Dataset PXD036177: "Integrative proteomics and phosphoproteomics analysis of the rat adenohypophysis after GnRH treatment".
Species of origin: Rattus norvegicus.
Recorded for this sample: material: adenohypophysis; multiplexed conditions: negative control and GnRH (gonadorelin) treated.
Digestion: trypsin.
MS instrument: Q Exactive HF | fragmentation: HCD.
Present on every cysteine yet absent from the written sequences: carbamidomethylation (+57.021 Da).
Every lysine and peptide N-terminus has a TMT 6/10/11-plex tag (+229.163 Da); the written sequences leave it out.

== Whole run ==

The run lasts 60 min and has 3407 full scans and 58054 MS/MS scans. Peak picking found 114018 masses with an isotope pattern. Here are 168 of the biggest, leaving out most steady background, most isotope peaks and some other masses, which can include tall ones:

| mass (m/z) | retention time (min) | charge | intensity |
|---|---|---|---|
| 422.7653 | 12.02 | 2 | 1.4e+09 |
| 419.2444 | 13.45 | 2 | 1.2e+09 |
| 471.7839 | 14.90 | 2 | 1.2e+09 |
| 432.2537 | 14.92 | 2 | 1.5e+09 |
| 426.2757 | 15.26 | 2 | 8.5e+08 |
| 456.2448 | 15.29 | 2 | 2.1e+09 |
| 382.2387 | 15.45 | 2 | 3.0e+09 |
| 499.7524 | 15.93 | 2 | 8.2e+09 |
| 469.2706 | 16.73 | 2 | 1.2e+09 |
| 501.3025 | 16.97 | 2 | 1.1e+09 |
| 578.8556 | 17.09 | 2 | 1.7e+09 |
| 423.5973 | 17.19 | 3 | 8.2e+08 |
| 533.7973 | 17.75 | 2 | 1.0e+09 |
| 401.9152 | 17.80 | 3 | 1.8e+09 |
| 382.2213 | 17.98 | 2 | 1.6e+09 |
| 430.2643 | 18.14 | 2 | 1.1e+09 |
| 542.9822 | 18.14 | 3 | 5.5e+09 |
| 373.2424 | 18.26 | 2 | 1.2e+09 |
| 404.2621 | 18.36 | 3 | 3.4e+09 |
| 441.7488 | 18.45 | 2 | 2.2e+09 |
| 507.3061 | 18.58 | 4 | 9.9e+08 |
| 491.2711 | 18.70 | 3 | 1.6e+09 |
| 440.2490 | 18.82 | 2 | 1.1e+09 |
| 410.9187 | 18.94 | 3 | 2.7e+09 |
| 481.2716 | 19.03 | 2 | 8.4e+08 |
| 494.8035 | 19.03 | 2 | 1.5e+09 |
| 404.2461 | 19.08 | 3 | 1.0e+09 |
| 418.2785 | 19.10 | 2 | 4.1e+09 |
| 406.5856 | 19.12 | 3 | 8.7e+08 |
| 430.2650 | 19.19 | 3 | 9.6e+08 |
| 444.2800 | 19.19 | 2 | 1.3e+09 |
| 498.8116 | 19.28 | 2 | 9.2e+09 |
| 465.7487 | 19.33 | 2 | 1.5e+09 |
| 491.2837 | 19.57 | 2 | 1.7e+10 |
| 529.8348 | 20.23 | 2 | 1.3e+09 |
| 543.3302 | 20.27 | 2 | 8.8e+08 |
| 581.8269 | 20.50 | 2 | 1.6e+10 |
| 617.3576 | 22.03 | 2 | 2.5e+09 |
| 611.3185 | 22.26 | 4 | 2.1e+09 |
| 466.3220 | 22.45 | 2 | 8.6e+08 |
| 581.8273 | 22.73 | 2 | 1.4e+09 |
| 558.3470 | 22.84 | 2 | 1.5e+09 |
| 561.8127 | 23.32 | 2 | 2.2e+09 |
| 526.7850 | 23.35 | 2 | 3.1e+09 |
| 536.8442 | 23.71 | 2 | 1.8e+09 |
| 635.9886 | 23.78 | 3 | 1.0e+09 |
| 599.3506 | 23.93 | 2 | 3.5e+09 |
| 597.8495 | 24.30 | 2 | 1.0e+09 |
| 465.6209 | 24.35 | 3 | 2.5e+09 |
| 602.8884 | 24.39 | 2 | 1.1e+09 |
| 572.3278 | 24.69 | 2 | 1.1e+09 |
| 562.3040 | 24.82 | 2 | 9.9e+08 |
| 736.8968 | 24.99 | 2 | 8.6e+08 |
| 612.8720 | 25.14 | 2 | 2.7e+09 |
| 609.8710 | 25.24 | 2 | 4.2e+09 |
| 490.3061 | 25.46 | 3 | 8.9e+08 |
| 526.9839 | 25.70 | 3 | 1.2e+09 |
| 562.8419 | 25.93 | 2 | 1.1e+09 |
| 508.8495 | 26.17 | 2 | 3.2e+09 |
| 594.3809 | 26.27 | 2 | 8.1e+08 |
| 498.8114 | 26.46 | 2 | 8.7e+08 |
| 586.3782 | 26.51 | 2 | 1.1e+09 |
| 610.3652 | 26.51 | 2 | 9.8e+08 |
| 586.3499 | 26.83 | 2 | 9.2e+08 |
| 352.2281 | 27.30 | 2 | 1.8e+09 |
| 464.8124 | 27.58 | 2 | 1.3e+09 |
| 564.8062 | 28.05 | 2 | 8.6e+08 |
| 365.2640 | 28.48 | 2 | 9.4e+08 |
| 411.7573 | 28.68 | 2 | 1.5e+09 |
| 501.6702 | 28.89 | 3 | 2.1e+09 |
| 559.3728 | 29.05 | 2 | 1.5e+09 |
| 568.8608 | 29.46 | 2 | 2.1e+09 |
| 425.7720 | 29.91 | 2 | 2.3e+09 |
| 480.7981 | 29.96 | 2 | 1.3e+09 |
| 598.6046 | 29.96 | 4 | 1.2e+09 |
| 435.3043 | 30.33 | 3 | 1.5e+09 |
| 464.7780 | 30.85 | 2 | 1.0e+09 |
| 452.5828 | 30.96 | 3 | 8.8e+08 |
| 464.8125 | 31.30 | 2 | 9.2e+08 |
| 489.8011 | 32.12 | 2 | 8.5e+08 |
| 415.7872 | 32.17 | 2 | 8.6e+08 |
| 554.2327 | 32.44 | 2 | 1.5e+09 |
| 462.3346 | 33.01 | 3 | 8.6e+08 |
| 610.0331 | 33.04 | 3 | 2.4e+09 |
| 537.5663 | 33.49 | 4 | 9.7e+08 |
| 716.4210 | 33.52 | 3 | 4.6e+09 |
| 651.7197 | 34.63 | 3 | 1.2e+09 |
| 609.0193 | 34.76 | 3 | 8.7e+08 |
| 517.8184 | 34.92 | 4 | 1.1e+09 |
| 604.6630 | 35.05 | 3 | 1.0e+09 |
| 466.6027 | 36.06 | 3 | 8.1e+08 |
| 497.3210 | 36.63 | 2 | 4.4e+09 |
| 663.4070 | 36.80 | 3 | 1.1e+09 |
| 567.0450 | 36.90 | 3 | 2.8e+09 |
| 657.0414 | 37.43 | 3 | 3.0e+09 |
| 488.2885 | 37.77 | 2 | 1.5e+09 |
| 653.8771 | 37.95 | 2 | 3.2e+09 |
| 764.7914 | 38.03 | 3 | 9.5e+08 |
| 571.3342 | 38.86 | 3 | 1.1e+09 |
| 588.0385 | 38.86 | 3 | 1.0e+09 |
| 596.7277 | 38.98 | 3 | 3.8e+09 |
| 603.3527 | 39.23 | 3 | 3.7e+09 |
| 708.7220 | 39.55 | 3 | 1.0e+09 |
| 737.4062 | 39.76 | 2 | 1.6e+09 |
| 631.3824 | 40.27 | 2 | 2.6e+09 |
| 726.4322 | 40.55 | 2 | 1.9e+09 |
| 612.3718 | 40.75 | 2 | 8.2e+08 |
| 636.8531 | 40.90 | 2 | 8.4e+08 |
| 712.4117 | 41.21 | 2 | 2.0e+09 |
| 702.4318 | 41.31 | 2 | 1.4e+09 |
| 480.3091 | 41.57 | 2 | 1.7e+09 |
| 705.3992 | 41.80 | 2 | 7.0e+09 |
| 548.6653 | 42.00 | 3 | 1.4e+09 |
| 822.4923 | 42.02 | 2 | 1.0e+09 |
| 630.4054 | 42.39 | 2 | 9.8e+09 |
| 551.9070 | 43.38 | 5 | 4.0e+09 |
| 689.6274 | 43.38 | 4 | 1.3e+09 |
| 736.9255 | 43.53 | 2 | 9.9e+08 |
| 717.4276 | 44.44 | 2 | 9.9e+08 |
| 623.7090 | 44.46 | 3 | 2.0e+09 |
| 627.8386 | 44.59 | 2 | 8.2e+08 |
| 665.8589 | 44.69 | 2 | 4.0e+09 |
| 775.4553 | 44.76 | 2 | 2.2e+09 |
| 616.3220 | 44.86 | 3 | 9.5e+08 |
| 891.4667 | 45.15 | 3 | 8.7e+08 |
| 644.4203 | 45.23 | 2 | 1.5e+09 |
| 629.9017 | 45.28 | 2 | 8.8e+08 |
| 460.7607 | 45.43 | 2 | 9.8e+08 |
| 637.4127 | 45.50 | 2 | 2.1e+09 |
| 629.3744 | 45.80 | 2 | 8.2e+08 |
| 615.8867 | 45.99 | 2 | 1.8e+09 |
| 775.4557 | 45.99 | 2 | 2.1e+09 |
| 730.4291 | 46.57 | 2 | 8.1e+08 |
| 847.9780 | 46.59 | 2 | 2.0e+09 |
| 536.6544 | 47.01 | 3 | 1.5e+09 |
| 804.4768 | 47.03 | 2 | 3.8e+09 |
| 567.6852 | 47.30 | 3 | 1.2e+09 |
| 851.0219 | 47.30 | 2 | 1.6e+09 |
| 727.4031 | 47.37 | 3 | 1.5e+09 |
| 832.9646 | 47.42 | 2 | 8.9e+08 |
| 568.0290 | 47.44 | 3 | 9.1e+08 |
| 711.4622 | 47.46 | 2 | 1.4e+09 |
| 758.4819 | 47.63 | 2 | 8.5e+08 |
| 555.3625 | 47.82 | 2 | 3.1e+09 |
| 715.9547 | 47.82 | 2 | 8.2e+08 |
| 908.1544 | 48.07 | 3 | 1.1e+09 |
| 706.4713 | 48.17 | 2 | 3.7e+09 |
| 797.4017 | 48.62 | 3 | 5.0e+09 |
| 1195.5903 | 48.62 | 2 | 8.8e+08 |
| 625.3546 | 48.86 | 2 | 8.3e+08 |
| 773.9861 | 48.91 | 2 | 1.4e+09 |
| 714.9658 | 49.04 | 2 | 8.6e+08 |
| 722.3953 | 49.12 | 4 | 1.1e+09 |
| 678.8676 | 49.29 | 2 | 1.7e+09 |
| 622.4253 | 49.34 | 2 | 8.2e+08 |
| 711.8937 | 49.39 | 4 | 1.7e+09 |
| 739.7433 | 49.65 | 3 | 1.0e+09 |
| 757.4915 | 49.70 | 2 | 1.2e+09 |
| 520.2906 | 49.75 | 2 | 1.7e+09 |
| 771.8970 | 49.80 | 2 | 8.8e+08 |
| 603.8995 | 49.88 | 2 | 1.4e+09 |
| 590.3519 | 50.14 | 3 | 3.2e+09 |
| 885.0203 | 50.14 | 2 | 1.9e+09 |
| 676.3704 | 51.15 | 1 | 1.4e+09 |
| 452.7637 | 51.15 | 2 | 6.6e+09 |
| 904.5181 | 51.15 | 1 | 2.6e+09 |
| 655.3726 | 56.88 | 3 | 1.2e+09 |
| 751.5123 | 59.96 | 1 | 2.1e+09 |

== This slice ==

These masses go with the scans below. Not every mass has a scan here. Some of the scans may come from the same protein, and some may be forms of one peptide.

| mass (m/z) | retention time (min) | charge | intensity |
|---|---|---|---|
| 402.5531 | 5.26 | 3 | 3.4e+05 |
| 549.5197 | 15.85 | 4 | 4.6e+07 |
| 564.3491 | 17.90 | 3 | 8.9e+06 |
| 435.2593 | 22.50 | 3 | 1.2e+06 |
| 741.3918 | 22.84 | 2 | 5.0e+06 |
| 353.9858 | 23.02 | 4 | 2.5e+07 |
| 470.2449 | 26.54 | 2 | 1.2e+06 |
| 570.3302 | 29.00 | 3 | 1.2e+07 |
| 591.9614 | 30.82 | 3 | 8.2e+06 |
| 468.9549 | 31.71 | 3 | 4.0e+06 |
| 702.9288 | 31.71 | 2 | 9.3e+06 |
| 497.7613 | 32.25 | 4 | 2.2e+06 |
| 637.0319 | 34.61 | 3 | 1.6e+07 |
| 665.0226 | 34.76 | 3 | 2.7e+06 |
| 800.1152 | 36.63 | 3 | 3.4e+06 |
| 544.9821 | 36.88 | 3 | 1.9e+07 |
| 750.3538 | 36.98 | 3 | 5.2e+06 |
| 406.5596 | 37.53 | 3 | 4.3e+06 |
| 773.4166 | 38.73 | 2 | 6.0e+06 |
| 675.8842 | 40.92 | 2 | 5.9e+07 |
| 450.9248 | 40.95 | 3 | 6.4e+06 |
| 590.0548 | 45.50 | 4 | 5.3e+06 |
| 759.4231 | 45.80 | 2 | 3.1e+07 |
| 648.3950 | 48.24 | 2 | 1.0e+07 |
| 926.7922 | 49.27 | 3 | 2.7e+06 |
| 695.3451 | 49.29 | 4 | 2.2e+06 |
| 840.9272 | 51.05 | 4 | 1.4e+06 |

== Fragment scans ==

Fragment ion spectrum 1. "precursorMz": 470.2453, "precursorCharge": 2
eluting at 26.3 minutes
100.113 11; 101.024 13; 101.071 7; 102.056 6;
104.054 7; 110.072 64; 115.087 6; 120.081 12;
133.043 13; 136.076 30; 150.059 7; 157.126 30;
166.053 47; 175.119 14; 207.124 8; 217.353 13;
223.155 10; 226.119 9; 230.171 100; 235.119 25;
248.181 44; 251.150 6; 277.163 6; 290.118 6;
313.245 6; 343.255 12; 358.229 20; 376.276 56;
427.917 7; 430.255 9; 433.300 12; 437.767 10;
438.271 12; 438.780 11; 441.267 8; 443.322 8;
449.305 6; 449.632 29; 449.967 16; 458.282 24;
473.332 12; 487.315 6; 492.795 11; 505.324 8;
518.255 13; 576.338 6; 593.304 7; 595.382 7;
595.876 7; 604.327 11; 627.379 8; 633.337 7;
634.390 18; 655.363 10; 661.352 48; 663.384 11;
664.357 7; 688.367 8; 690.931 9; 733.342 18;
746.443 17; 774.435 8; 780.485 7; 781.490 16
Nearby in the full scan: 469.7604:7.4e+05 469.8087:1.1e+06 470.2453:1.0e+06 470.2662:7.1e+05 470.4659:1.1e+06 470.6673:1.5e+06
Possible identities:
1) GPGYGIM[Oxidation]: 45%
Source protein: 2-oxoisovalerate dehydrogenase subunit alpha, mitochondrial (Bckdha, P11960), if the peptide is right
Fragment matches: [(230.17, "intact tag"), (661.35, "b5"), (166.05, "y1"), (136.08, "Y immonium"), (746.44, "a6"), (604.33, "b4"), (774.44, "b6"), (441.27, "b3"), (104.05, "M immonium"), (576.34, "a4"), (102.06, "y1-CH4SO")]

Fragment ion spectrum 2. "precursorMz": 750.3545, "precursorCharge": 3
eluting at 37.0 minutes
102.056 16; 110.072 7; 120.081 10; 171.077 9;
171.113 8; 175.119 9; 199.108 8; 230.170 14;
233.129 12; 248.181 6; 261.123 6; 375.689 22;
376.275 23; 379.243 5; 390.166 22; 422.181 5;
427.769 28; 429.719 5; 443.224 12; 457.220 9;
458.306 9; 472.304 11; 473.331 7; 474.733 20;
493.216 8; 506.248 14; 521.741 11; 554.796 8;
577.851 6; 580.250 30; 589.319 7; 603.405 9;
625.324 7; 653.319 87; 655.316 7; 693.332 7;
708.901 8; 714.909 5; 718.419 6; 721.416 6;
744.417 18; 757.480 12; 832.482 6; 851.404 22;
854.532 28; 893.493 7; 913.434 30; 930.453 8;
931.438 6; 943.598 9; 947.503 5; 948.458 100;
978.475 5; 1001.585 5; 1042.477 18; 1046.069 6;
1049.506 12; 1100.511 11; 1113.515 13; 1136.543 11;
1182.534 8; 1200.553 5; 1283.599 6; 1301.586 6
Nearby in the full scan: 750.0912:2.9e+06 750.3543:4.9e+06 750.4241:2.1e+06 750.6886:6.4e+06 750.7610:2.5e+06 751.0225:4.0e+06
Possible identities:
1) EM[Oxidation]FPYEASTPTGISASCR: 99%
Source protein: Lamina-associated polypeptide 2, isoform beta (Tmpo, Q62733)
Fragment matches: [(948.46, "y9"), (653.32, "b3"), (913.43, "b5"), (580.25, "y5"), (390.17, "internal PYE"), (851.40, "y8"), (474.73, "y9^2"), (1042.48, "b6"), (102.06, "E immonium"), (506.25, "b2"), (230.17, "intact tag"), (1113.52, "b7"), (1049.51, "y10"), (233.13, "internal PY-CO"), (1136.54, "y11"), (120.08, "F immonium"), (175.12, "y1"), (1182.53, "b8-H2O"), (199.11, "internal TP"), (493.22, "y4"), (171.11, "internal GI"), (930.45, "y9-H2O"), (625.32, "a3"), (589.32, "b3-CH4SO"), (693.33, "y6"), (931.44, "y9-NH3"), (1283.60, "b9-H2O"), (1301.59, "b9"), (261.12, "internal PY"), (1200.55, "b8"), (978.48, "b6-CH4SO"), (422.18, "y3")]

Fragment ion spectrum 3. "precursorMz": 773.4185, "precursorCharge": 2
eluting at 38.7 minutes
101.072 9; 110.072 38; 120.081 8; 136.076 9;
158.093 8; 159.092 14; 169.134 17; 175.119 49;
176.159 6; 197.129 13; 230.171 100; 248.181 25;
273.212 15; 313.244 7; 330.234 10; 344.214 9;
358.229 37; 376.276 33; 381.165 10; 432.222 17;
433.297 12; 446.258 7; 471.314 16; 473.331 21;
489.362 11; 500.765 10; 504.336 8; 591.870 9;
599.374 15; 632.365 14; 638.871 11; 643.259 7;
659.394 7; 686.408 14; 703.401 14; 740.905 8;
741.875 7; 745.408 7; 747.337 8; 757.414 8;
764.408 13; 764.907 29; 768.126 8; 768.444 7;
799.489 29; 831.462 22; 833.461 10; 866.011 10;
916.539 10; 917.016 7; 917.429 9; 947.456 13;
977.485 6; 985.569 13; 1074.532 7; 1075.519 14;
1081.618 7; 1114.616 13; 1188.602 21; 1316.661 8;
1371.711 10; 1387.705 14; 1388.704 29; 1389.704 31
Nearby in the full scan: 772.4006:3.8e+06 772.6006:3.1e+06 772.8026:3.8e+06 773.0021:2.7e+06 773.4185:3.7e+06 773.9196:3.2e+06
Possible identities:
1) QLQSIWEQER: 99%
Source protein: Phosphatidylinositol 4-kinase beta (Pi4kb, O08561)
Fragment matches: [(230.17, "intact tag"), (175.12, "y1"), (358.23, "b1"), (764.91, "prec-NH3^2"), (799.49, "b5"), (1188.60, "y9"), (432.22, "y3"), (471.31, "b2"), (599.37, "b3"), (1075.52, "y8"), (686.41, "b4"), (159.09, "W immonium"), (947.46, "y7"), (985.57, "b6"), (764.41, "prec-H2O^2"), (1114.62, "b7"), (1371.71, "b9"), (330.23, "a1"), (101.07, "Q immonium"), (158.09, "y1-NH3"), (747.34, "y5")]
Likely also present: SIMAAAGVPVVEGYHGNDQSDECLKEHAGK/5 at m/z 772.20, with y1 376.28, y2 433.30, y3 504.34, b4 632.37, b5 703.40, b7 831.46

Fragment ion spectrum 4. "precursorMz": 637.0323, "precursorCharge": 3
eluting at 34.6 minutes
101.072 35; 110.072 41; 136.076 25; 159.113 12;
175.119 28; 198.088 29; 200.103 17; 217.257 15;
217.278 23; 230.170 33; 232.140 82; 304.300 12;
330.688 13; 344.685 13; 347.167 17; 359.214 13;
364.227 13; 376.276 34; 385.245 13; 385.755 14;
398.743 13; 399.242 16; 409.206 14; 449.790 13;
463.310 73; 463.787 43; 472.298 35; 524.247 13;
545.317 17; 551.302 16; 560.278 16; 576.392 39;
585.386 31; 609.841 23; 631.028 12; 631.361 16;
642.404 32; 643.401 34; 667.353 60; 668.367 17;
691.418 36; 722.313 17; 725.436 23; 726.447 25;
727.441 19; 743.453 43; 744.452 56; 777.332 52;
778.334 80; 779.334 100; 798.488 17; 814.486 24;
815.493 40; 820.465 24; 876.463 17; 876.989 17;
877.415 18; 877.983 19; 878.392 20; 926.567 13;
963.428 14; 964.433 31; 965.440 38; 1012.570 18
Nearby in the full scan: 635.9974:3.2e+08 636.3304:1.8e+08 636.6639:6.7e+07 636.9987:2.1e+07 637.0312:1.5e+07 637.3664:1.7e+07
Possible identities:
1) RLEGIQYEDISK: 99%
Source protein: DNA/RNA-binding protein KIN17 (Kin, D3ZRI6)
Fragment matches: [(463.31, "y2"), (667.35, "b9^2"), (463.79, "b6^2"), (576.39, "y3"), (691.42, "y4"), (101.07, "Q immonium"), (376.28, "y1"), (230.17, "intact tag"), (136.08, "Y immonium"), (820.47, "y5"), (609.84, "b8^2"), (545.32, "b7^2"), (631.36, "prec-NH3^3"), (926.57, "b6"), (631.03, "prec-H2O^3")]
Likely also present: EILGTAQSVGCNVDGR/3 at m/z 635.66, with y1 175.12, y2 232.14, y3 347.17, b2 472.30, y5 560.28, b3 585.39, b4 642.40, b5 743.45, y7 777.33, b6 814.49, y9 963.43

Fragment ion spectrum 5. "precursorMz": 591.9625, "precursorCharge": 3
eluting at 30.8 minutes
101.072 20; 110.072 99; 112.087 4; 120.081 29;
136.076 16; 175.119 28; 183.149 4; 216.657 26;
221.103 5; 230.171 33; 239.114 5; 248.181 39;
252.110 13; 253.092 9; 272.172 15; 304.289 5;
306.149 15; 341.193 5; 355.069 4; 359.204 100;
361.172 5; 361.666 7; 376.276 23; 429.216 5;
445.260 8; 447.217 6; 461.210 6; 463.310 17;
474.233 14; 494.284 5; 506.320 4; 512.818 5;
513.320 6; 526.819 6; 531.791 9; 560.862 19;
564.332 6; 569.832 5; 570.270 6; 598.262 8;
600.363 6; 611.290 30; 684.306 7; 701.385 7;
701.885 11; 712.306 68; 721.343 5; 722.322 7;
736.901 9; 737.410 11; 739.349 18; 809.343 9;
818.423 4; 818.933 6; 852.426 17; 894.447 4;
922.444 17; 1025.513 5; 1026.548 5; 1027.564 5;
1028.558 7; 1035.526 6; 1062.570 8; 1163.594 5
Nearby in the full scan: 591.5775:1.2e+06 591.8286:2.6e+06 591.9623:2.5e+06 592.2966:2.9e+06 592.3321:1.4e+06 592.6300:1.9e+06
Possible identities: no peptide assigned

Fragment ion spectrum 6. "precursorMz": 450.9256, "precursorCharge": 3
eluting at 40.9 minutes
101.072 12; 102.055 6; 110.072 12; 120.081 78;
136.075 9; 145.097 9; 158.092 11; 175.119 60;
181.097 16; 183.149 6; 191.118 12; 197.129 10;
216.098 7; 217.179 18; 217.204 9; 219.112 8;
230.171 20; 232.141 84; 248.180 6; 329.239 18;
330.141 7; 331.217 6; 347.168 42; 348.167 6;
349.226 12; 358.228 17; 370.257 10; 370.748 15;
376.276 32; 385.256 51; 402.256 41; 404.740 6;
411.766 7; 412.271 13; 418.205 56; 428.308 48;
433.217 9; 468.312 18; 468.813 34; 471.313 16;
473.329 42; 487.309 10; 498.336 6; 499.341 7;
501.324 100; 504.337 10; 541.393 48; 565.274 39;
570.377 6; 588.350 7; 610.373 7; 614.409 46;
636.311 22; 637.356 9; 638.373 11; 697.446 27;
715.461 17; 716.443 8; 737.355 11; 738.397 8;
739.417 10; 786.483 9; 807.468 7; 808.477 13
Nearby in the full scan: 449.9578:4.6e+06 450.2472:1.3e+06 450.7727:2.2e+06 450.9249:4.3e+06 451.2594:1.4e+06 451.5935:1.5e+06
Possible identities:
1) TAVLTAFAN[Deamidated]GR: 98%
Source protein: Actin-like protein 6A (Actl6a, Q4KM87)
Fragment matches: [(501.32, "b3"), (232.14, "y2"), (120.08, "F immonium"), (175.12, "y1"), (418.21, "y4"), (614.41, "b4"), (347.17, "y3"), (473.33, "a3"), (402.26, "b2"), (565.27, "y5"), (697.45, "b5-H2O"), (636.31, "y6"), (230.17, "intact tag"), (715.46, "b5"), (191.12, "internal AF-CO"), (158.09, "y1-NH3"), (737.36, "y7"), (219.11, "internal AF"), (330.14, "y3-NH3"), (331.22, "b1")]

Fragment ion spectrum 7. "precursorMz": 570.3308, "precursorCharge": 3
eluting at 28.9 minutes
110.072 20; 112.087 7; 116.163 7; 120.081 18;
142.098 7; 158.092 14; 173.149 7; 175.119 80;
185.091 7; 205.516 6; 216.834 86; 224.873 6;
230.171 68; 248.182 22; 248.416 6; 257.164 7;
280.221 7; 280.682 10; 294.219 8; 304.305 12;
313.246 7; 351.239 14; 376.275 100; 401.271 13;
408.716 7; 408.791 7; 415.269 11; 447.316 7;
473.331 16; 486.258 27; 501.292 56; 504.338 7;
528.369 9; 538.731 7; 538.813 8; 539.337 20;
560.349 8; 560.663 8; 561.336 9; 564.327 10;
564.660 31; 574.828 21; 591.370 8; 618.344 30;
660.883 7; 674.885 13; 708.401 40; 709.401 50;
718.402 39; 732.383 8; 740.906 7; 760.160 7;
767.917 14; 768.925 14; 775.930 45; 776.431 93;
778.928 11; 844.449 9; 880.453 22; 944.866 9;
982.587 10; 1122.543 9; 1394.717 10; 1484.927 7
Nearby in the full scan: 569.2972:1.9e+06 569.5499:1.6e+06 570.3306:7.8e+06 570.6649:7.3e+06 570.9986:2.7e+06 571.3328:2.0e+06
Possible identities:
1) KNQGDFSLSVR: 99%
Source protein: Tyrosine-protein phosphatase non-receptor type 6 (Ptpn6, P81718)
Fragment matches: [(175.12, "y1"), (230.17, "intact tag"), (501.29, "b5^2"), (709.40, "b9-H2O^2"), (708.40, "y6"), (718.40, "b9^2"), (564.66, "prec-NH3^3"), (618.34, "b7^2"), (880.45, "y8"), (574.83, "b6^2"), (120.08, "F immonium"), (351.24, "b2^2"), (158.09, "y1-NH3"), (674.89, "b8^2"), (415.27, "b3^2"), (564.33, "prec-H2O^3"), (561.34, "y5"), (294.22, "b1^2"), (257.16, "y2-NH3"), (112.09, "R-NH3 immonium")]

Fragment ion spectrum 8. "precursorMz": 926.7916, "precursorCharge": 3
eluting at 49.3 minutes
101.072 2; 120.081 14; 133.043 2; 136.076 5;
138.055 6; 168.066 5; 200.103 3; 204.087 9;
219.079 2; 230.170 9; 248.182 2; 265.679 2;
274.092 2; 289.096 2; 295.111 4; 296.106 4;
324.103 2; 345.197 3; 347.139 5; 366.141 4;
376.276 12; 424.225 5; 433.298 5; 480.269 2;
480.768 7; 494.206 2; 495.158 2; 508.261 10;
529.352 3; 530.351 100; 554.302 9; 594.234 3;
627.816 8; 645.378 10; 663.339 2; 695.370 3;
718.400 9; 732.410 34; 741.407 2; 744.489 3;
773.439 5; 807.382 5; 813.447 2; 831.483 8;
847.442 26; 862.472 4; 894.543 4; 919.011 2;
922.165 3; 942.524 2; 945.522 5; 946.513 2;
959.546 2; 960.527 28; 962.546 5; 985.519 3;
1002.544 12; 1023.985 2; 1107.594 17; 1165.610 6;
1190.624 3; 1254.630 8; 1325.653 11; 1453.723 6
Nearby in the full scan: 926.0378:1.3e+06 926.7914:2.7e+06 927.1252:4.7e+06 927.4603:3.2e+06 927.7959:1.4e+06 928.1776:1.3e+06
Possible identities:
1) DYPLELFM[Oxidation]AQCYGNVSDPGK: 99%
Source protein: 2-oxoisovalerate dehydrogenase subunit alpha, mitochondrial (Bckdha, P11960)
Fragment matches: [(530.35, "y3"), (732.41, "y5"), (960.53, "b6"), (847.44, "b5"), (1107.59, "b7"), (120.08, "F immonium"), (376.28, "y1"), (1002.54, "y8"), (645.38, "y4"), (508.26, "b2"), (230.17, "intact tag"), (718.40, "b4"), (831.48, "y6"), (1254.63, "b8"), (1165.61, "y9"), (1453.72, "b10"), (433.30, "y2"), (347.14, "internal M[Oxidation]AQ"), (945.52, "y7"), (136.08, "Y immonium"), (295.11, "internal FM[Oxidation]"), (296.11, "internal CY-CO"), (345.20, "b1"), (985.52, "y8-NH3"), (200.10, "internal AQ"), (101.07, "Q immonium"), (219.08, "internal M[Oxidation]A"), (289.10, "internal QC"), (265.68, "y3^2"), (324.10, "internal CY"), (494.21, "internal FM[Oxidation]AQ"), (133.04, "C(cam) immonium"), (480.27, "a2")]

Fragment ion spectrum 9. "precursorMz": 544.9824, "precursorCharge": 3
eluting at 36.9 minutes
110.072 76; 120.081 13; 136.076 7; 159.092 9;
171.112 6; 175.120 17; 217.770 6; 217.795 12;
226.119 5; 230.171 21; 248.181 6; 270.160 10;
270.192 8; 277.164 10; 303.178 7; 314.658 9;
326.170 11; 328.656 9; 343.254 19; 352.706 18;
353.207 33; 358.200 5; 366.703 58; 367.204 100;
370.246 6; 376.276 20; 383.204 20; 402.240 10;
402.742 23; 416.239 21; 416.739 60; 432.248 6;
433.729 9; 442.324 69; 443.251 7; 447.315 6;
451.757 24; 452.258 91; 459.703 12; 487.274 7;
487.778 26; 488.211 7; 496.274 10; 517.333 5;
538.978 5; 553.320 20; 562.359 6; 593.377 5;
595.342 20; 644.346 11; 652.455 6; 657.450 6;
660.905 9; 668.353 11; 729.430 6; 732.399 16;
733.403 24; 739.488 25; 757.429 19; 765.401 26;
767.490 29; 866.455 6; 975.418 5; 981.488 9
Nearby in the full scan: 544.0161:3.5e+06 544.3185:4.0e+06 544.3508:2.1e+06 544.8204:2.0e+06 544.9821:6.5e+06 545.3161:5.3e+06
Possible identities:
1) LVPIDTPDHLQR: 99%
Source protein: E3 ubiquitin-protein ligase HECTD3 (Hectd3, F1LVZ9)
Fragment matches: [(110.07, "H immonium"), (442.32, "b2"), (767.49, "b5"), (765.40, "y6"), (230.17, "intact tag"), (553.32, "y4"), (383.20, "y6^2"), (343.25, "b1"), (175.12, "y1"), (326.17, "y5-NH3^2"), (668.35, "y5"), (277.16, "y4^2"), (981.49, "y8"), (433.73, "y7^2"), (303.18, "y2"), (866.46, "y7"), (652.46, "b4"), (538.98, "prec-H2O^3")]

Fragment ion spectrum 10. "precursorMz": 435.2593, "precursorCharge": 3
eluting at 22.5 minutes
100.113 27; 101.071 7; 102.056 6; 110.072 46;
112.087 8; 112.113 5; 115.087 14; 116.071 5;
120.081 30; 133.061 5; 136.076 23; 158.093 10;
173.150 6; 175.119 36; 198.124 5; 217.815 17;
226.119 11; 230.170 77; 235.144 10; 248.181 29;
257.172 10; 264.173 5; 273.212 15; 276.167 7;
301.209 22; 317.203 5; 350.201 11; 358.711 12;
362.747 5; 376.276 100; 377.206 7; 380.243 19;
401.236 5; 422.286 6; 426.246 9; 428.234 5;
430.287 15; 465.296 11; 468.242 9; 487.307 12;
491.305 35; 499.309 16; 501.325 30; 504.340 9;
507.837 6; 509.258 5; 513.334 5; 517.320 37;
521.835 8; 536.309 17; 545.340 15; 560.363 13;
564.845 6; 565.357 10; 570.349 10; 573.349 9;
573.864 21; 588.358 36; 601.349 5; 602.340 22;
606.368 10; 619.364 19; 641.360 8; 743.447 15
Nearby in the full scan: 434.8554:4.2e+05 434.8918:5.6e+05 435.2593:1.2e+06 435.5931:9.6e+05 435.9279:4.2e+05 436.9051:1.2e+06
Possible identities:
1) SLSAPQDK: 99%
Source protein: Receptor-interacting serine/threonine-protein kinase 2 (Ripk2, A6IIB5)
Fragment matches: [(376.28, "y1"), (230.17, "intact tag"), (517.32, "b3"), (588.36, "b4"), (491.31, "y2"), (602.34, "y3-NH3"), (619.36, "y3"), (499.31, "b3-H2O"), (430.29, "b2"), (560.36, "a4"), (358.71, "y4^2"), (350.20, "y4-NH3^2"), (570.35, "b4-H2O"), (101.07, "Q immonium"), (601.35, "y3-H2O"), (317.20, "b1")]

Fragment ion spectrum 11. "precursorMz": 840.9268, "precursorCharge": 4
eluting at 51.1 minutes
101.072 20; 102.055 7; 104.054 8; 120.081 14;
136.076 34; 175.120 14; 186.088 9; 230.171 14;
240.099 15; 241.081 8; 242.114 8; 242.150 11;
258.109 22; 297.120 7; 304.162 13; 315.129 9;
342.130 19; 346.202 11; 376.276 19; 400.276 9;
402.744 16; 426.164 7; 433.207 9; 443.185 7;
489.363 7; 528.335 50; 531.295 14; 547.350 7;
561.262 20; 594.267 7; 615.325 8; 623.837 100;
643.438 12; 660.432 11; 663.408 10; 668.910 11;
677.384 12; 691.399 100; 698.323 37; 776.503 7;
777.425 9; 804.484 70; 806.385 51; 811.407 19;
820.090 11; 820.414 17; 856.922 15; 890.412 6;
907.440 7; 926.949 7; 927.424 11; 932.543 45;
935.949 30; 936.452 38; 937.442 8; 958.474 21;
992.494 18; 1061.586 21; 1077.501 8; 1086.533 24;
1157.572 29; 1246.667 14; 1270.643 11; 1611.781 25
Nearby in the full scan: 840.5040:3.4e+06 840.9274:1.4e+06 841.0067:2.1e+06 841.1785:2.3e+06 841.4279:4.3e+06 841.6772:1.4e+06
Possible identities:
1) GIQYLQEQGMLGTTPEDIAQFLHQEER: 99%
Source protein: Brefeldin A-inhibited guanine nucleotide-exchange protein 1 (Arfgef1, D4A631)
Fragment matches: [(691.40, "b4"), (804.48, "b5"), (806.39, "y13^2"), (528.34, "b3"), (932.54, "b6"), (936.45, "y16^2 iso1"), (698.32, "y5"), (136.08, "Y immonium"), (935.95, "y16^2"), (1157.57, "y9"), (1611.78, "y13"), (1086.53, "y8"), (258.11, "internal QE"), (1061.59, "b7"), (958.47, "y7"), (101.07, "Q immonium"), (561.26, "y4"), (811.41, "y6"), (342.13, "internal PED"), (992.49, "y17^2"), (240.10, "internal QE-H2O"), (856.92, "y14^2"), (230.17, "intact tag"), (1246.67, "b9"), (175.12, "y1"), (120.08, "F immonium"), (304.16, "y2"), (242.15, "internal IQ"), (663.41, "a4"), (186.09, "internal QG"), (315.13, "internal EQG"), (400.28, "b2"), (433.21, "y3"), (104.05, "M immonium"), (297.12, "internal EQG-H2O"), (102.06, "E immonium"), (926.95, "y16-H2O^2"), (907.44, "y15^2")]

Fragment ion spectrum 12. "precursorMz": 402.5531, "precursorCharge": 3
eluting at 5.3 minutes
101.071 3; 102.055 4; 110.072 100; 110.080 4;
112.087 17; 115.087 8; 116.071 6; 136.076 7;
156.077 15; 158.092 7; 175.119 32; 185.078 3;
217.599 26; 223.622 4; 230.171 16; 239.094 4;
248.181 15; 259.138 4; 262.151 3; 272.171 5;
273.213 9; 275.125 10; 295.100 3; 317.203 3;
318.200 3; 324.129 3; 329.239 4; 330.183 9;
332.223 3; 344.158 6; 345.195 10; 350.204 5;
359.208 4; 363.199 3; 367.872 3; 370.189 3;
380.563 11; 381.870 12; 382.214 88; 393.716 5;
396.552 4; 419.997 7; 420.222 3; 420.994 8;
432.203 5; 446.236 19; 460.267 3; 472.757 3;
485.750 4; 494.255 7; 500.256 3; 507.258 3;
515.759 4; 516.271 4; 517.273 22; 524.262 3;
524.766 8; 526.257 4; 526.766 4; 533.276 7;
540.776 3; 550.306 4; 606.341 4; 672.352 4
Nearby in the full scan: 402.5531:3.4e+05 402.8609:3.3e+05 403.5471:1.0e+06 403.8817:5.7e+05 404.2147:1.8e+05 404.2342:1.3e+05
Possible identities:
1) SSERPGTSR: 99%
Source protein: Activating molecule in BECN1-regulated autophagy protein 1 (Ambra1, F1LNQ2)
Fragment matches: [(175.12, "y1"), (517.27, "y5"), (112.09, "R-NH3 immonium"), (230.17, "intact tag"), (345.20, "b4^2"), (158.09, "y1-NH3"), (533.28, "b3"), (393.72, "b5^2"), (516.27, "b8^2"), (259.14, "y5^2"), (672.35, "b4-NH3"), (396.55, "prec-H2O^3"), (102.06, "E immonium"), (262.15, "y2"), (507.26, "b8-H2O^2"), (472.76, "b7^2"), (317.20, "b1"), (420.22, "y4"), (500.26, "y5-NH3"), (363.20, "y3")]

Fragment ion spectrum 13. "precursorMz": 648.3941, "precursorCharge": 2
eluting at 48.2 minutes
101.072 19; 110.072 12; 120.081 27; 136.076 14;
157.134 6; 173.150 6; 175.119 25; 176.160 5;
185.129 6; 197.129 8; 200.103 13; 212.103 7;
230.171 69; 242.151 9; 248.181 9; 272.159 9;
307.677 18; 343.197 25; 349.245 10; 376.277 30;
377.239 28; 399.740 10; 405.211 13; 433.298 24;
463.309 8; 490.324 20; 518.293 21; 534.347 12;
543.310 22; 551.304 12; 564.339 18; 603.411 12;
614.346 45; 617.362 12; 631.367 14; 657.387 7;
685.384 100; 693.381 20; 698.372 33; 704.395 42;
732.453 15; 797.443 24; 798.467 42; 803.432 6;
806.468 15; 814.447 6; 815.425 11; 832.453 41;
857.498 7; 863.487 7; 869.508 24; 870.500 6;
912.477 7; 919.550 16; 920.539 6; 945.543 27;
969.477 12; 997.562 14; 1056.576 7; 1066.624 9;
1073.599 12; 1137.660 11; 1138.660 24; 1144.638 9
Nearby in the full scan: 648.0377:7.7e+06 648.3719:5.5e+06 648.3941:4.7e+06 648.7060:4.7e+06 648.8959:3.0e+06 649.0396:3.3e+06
Possible identities:
1) FLLEMGK: 99%
Source protein: Synaptic vesicle glycoprotein 2B (Sv2b, Q63564)
Fragment matches: [(230.17, "intact tag"), (376.28, "y1"), (377.24, "b1"), (120.08, "F immonium"), (433.30, "y2"), (490.32, "b2"), (693.38, "y4"), (564.34, "y3"), (919.55, "y6"), (732.45, "b4"), (806.47, "y5"), (603.41, "b3"), (349.25, "a1"), (863.49, "b5")]

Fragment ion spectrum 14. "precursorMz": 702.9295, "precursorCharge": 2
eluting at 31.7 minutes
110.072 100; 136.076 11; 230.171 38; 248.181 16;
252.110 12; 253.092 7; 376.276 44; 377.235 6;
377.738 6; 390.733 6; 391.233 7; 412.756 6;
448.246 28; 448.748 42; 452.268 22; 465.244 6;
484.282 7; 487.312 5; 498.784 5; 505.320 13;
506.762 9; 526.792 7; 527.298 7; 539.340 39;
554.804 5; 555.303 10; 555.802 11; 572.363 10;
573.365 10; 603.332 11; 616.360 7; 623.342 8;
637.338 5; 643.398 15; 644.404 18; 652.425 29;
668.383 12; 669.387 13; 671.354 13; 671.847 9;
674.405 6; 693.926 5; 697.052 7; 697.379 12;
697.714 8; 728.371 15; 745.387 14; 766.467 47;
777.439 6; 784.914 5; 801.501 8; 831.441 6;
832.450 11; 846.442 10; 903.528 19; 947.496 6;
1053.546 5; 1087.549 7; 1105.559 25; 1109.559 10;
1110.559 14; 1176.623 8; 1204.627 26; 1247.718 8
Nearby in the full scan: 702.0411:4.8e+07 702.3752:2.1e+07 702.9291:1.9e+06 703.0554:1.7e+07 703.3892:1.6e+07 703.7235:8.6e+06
Possible identities:
1) SSSLGPSALK: 60%
Source protein: DNA/RNA-binding protein KIN17 (Kin, D3ZRI6), if the peptide is right
Fragment matches: [(376.28, "y1"), (230.17, "intact tag"), (801.50, "y6"), (693.93, "prec-H2O^2")]
Likely also present: TIQAHDVGGYYYEK/3 at m/z 701.37, with y2 505.32, b3 572.36, b4 643.40, y3 668.38, y4 831.44

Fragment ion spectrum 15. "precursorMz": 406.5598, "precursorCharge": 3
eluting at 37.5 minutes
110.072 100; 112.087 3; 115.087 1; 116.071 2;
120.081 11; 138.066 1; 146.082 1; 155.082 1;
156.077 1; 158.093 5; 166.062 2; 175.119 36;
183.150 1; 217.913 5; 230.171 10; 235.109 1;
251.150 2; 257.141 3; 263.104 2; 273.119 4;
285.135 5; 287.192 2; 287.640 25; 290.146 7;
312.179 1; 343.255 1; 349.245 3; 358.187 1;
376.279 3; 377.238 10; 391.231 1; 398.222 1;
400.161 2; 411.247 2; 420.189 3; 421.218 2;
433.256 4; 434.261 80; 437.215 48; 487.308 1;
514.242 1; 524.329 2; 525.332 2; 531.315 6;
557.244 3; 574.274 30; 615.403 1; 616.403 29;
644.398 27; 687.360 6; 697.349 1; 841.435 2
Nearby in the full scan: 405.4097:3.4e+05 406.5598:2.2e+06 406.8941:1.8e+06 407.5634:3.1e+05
Possible identities:
1) FGPLHFDR: 99%
Source protein: Transmembrane protein 134 (Tmem134, D3ZF56)
Fragment matches: [(110.07, "H immonium"), (434.26, "b2"), (437.22, "y3"), (175.12, "y1"), (574.27, "y4"), (616.40, "a4"), (644.40, "b4"), (287.64, "y4^2"), (120.08, "F immonium"), (230.17, "intact tag"), (377.24, "b1"), (290.15, "y2"), (687.36, "y5"), (531.32, "b3"), (285.14, "internal HF"), (158.09, "y1-NH3"), (273.12, "y2-NH3"), (349.25, "a1"), (257.14, "internal HF-CO"), (420.19, "y3-NH3"), (557.24, "y4-NH3"), (112.09, "R-NH3 immonium"), (263.10, "internal FD"), (841.44, "y7"), (421.22, "y7^2"), (400.16, "internal HFD"), (251.15, "internal LH"), (155.08, "internal GP"), (235.11, "internal FD-CO"), (391.23, "b5^2"), (398.22, "internal LHF")]

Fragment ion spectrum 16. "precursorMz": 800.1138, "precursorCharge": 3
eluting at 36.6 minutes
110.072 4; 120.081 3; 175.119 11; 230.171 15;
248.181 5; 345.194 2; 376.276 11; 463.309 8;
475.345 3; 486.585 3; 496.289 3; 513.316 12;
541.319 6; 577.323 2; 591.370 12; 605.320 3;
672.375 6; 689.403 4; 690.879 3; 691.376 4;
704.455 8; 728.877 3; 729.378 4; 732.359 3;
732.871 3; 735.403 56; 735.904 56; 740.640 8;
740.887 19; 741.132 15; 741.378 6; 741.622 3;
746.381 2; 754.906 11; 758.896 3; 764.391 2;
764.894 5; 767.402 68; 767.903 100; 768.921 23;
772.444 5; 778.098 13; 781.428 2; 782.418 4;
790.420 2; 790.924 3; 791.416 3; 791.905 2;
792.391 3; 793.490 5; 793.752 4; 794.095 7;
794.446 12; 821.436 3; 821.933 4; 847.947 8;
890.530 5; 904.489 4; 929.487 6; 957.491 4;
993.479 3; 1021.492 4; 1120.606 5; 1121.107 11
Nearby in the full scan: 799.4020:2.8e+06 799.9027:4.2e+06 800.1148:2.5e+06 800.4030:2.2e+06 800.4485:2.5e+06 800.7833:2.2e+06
Possible identities:
1) SSERPQPGIAQQWIQSK: 90%
Source protein: Receptor-interacting serine/threonine-protein kinase 2 (Ripk2, A6IIB5)
Fragment matches: [(230.17, "intact tag"), (794.45, "prec-NH3^3"), (591.37, "y3"), (376.28, "y1"), (754.91, "b12^2"), (463.31, "y2"), (704.46, "y4"), (847.95, "b13^2"), (890.53, "y5"), (691.38, "b11^2 iso1"), (904.49, "b14^2"), (690.88, "b11^2"), (345.19, "b4^2")]

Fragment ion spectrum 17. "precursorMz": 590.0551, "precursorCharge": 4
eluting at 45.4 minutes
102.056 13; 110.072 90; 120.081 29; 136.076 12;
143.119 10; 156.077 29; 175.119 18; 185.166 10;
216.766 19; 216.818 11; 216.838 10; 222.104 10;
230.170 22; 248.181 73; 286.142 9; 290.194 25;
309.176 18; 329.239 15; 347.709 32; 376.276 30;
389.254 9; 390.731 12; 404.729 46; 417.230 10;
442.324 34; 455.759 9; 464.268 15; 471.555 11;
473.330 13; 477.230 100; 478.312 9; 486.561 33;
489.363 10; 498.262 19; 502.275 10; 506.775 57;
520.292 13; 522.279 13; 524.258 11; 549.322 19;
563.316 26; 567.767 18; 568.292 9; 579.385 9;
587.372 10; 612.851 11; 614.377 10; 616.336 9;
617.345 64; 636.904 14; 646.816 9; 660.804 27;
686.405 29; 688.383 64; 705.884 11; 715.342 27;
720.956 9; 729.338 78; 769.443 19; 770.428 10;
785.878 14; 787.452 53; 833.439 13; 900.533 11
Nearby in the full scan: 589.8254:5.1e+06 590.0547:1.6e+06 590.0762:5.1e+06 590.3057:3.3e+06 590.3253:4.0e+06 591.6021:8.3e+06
Possible identities:
1) YEPDRDEWHLVAPMLTR: 99%
Source protein: Kelch-like ECH-associated protein 1 (Keap1, P57790)
Fragment matches: [(110.07, "H immonium"), (729.34, "b9^2"), (617.35, "y5"), (688.38, "y6"), (787.45, "y7"), (486.56, "b9^3"), (660.80, "b8^2"), (230.17, "intact tag"), (769.44, "y7-H2O"), (175.12, "y1"), (567.77, "b7^2"), (309.18, "y5^2"), (785.88, "b10^2"), (102.06, "E immonium"), (520.29, "y4"), (522.28, "b2"), (136.08, "Y immonium"), (900.53, "y8"), (524.26, "b10^3"), (770.43, "y7-NH3"), (389.25, "y3")]

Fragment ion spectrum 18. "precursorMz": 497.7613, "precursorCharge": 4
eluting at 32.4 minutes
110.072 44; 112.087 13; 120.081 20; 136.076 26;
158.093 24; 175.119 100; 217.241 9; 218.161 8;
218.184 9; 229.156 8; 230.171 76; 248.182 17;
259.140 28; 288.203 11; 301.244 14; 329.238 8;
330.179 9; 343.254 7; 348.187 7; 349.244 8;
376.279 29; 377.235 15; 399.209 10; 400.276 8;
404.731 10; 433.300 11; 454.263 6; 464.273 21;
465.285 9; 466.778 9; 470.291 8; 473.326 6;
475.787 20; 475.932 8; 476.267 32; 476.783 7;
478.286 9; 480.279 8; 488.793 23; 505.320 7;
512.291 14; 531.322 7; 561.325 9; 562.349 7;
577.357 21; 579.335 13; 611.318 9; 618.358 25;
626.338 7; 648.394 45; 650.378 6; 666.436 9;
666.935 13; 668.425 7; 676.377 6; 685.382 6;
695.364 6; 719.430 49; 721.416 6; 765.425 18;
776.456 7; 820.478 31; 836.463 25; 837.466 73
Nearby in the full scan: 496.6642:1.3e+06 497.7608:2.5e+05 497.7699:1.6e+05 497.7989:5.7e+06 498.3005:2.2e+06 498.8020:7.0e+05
Possible identities:
1) VHN[Deamidated]NIVYNEYISHR: 60%
2) VHNN[Deamidated]IVYNEYISHR: 40%
Source protein: DNA/RNA-binding protein KIN17 (Kin, D3ZRI6)
Fragment matches under the best match: [(175.12, "y1"), (230.17, "intact tag"), (110.07, "H immonium"), (136.08, "Y immonium"), (158.09, "y1-NH3"), (512.29, "y4"), (301.24, "a1"), (112.09, "R-NH3 immonium"), (404.73, "b5^2"), (399.21, "y3"), (329.24, "b1"), (348.19, "b4^2"), (454.26, "b6^2"), (695.36, "b4")]

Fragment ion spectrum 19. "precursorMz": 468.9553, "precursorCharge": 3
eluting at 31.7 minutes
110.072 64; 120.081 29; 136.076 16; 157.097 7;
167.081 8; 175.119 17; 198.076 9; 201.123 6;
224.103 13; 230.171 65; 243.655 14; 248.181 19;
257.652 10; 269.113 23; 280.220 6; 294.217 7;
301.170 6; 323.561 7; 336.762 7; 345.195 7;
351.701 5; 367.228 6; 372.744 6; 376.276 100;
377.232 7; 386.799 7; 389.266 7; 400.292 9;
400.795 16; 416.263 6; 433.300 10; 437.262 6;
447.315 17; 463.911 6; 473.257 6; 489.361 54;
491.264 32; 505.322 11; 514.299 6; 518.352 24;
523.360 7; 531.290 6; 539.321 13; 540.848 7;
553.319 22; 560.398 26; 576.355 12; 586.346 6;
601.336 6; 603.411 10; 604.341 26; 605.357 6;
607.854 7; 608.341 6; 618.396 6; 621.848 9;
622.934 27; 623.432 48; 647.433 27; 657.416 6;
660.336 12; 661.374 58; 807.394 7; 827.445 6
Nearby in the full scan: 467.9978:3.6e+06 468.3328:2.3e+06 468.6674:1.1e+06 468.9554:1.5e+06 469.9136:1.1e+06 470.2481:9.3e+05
Possible identities:
1) SSSLGPSALK: 99%
Source protein: DNA/RNA-binding protein KIN17 (Kin, D3ZRI6)
Fragment matches: [(376.28, "y1"), (230.17, "intact tag"), (661.37, "b5"), (489.36, "y2"), (491.26, "b3"), (647.43, "y4"), (560.40, "y3"), (473.26, "b3-H2O"), (827.45, "b7-H2O"), (372.74, "y5^2"), (586.35, "b4-H2O")]

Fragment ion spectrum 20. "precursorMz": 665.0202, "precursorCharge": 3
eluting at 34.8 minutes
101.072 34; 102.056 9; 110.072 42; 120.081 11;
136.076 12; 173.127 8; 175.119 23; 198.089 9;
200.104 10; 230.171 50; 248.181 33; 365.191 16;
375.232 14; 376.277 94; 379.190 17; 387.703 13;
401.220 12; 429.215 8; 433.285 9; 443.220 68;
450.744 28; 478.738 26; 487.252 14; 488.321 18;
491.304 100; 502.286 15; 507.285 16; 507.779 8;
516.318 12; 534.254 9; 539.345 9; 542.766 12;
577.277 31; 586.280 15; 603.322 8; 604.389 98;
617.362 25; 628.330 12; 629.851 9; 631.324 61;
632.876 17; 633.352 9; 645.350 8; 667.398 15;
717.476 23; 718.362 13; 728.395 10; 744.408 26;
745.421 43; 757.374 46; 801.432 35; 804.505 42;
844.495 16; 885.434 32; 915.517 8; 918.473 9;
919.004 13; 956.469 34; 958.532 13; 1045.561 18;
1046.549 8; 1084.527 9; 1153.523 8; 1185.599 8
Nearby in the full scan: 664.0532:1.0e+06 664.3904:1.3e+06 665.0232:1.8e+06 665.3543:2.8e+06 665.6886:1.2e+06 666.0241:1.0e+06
Possible identities:
1) GSQELGM[Oxidation]SNVQELSLR: 90%
Source protein: Brefeldin A-inhibited guanine nucleotide-exchange protein 1 (Arfgef1, D4A631)
Fragment matches: [(631.32, "b4"), (230.17, "intact tag"), (745.42, "y6"), (801.43, "b6"), (101.07, "Q immonium"), (744.41, "b5"), (617.36, "y5"), (175.12, "y1"), (488.32, "y4"), (1045.56, "y9"), (844.50, "y7"), (502.29, "b3"), (375.23, "y3"), (958.53, "y8"), (728.40, "y6-NH3"), (102.06, "E immonium")]

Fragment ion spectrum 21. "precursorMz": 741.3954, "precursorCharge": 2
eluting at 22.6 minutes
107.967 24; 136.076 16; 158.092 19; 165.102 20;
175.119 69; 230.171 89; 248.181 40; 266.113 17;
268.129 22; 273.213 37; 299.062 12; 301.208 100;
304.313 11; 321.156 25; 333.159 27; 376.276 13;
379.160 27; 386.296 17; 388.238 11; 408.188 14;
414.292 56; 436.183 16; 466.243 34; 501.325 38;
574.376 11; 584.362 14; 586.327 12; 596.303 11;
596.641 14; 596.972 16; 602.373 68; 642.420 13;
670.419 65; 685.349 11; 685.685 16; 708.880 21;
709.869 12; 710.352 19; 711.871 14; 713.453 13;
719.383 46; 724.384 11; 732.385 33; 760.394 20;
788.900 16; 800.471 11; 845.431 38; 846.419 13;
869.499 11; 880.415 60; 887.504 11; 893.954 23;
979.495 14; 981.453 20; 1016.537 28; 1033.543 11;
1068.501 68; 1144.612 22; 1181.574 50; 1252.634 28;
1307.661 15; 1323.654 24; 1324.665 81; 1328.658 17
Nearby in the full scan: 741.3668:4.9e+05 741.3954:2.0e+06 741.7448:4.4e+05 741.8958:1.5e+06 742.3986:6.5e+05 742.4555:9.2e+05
Possible identities:
1) AISTPTSEQYR: 99%
Source protein: 2-oxoisovalerate dehydrogenase subunit alpha, mitochondrial (Bckdha, P11960)
Fragment matches: [(301.21, "b1"), (230.17, "intact tag"), (175.12, "y1"), (602.37, "b4"), (1068.50, "y9"), (880.42, "y7"), (414.29, "b2"), (1181.57, "y10"), (501.33, "b3"), (273.21, "a1"), (466.24, "y3"), (732.39, "prec-H2O^2"), (1016.54, "b8"), (321.16, "y2-NH3"), (1144.61, "b9"), (981.45, "y8"), (158.09, "y1-NH3"), (386.30, "a2"), (136.08, "Y immonium"), (1307.66, "b10"), (584.36, "b4-H2O"), (887.50, "b7"), (800.47, "b6"), (869.50, "b7-H2O"), (574.38, "a4")]

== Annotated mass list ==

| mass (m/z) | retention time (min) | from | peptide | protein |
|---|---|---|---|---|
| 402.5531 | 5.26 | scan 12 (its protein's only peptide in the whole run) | SSERPGTSR | Ambra1 (rests on one peptide) |
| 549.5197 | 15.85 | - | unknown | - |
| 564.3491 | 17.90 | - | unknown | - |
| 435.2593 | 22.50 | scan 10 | SLSAPQDK | Ripk2 |
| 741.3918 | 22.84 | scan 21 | AISTPTSEQYR | Bckdha |
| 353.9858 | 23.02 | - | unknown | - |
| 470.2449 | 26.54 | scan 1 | GPGYGIM[Oxidation] (only a guess) | Bckdha, if the peptide is right |
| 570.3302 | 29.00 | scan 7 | KNQGDFSLSVR | Ptpn6 |
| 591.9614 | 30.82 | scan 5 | unknown | - |
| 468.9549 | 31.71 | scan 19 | SSSLGPSALK | Kin |
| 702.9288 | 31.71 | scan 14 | SSSLGPSALK (uncertain) | Kin, if the peptide is right |
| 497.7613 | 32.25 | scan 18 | VHN[Deamidated]NIVYNEYISHR (site uncertain) | Kin |
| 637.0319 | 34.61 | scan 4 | RLEGIQYEDISK | Kin |
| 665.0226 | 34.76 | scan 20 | GSQELGM[Oxidation]SNVQELSLR | Arfgef1 |
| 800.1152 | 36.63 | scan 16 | SSERPQPGIAQQWIQSK | Ripk2 |
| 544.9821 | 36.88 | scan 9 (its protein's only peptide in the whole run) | LVPIDTPDHLQR | Hectd3 (rests on one peptide) |
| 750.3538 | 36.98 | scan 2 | EM[Oxidation]FPYEASTPTGISASCR | Tmpo |
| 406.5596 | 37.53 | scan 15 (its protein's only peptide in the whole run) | FGPLHFDR | Tmem134 (rests on one peptide) |
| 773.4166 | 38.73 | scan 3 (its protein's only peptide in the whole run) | QLQSIWEQER | Pi4kb (rests on one peptide) |
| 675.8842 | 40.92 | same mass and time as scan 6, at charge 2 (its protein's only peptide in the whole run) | TAVLTAFAN[Deamidated]GR | Actl6a (rests on one peptide) |
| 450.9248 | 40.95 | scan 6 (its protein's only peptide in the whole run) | TAVLTAFAN[Deamidated]GR | Actl6a (rests on one peptide) |
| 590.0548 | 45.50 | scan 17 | YEPDRDEWHLVAPMLTR | Keap1 |
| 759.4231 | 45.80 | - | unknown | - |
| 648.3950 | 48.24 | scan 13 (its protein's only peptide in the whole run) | FLLEMGK | Sv2b (rests on one peptide) |
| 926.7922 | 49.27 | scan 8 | DYPLELFM[Oxidation]AQCYGNVSDPGK | Bckdha |
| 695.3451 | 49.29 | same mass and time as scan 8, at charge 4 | DYPLELFM[Oxidation]AQCYGNVSDPGK | Bckdha |
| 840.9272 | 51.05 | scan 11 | GIQYLQEQGMLGTTPEDIAQFLHQEER | Arfgef1 |

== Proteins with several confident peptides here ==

- Scans 4, 18 and 19: 3 peptides of DNA/RNA-binding protein KIN17 (Kin, D3ZRI6). These scans cover residues 89-102, 222-231 and 379-390 of its 392 residues. Scan 14 may belong here too.
- Scans 8 and 21: 2 peptides of 2-oxoisovalerate dehydrogenase subunit alpha, mitochondrial (Bckdha, P11960). These scans cover residues 164-183 and 266-276 of its 441 residues. Scan 1 may belong here too.
- Scans 10 and 16: 2 peptides of Receptor-interacting serine/threonine-protein kinase 2 (Ripk2, A6IIB5). These scans cover residues 362-369 and 426-442 of its 539 residues.
- Scans 11 and 20: 2 peptides of Brefeldin A-inhibited guanine nucleotide-exchange protein 1 (Arfgef1, D4A631). These scans cover residues 591-606 and 713-739 of its 1846 residues.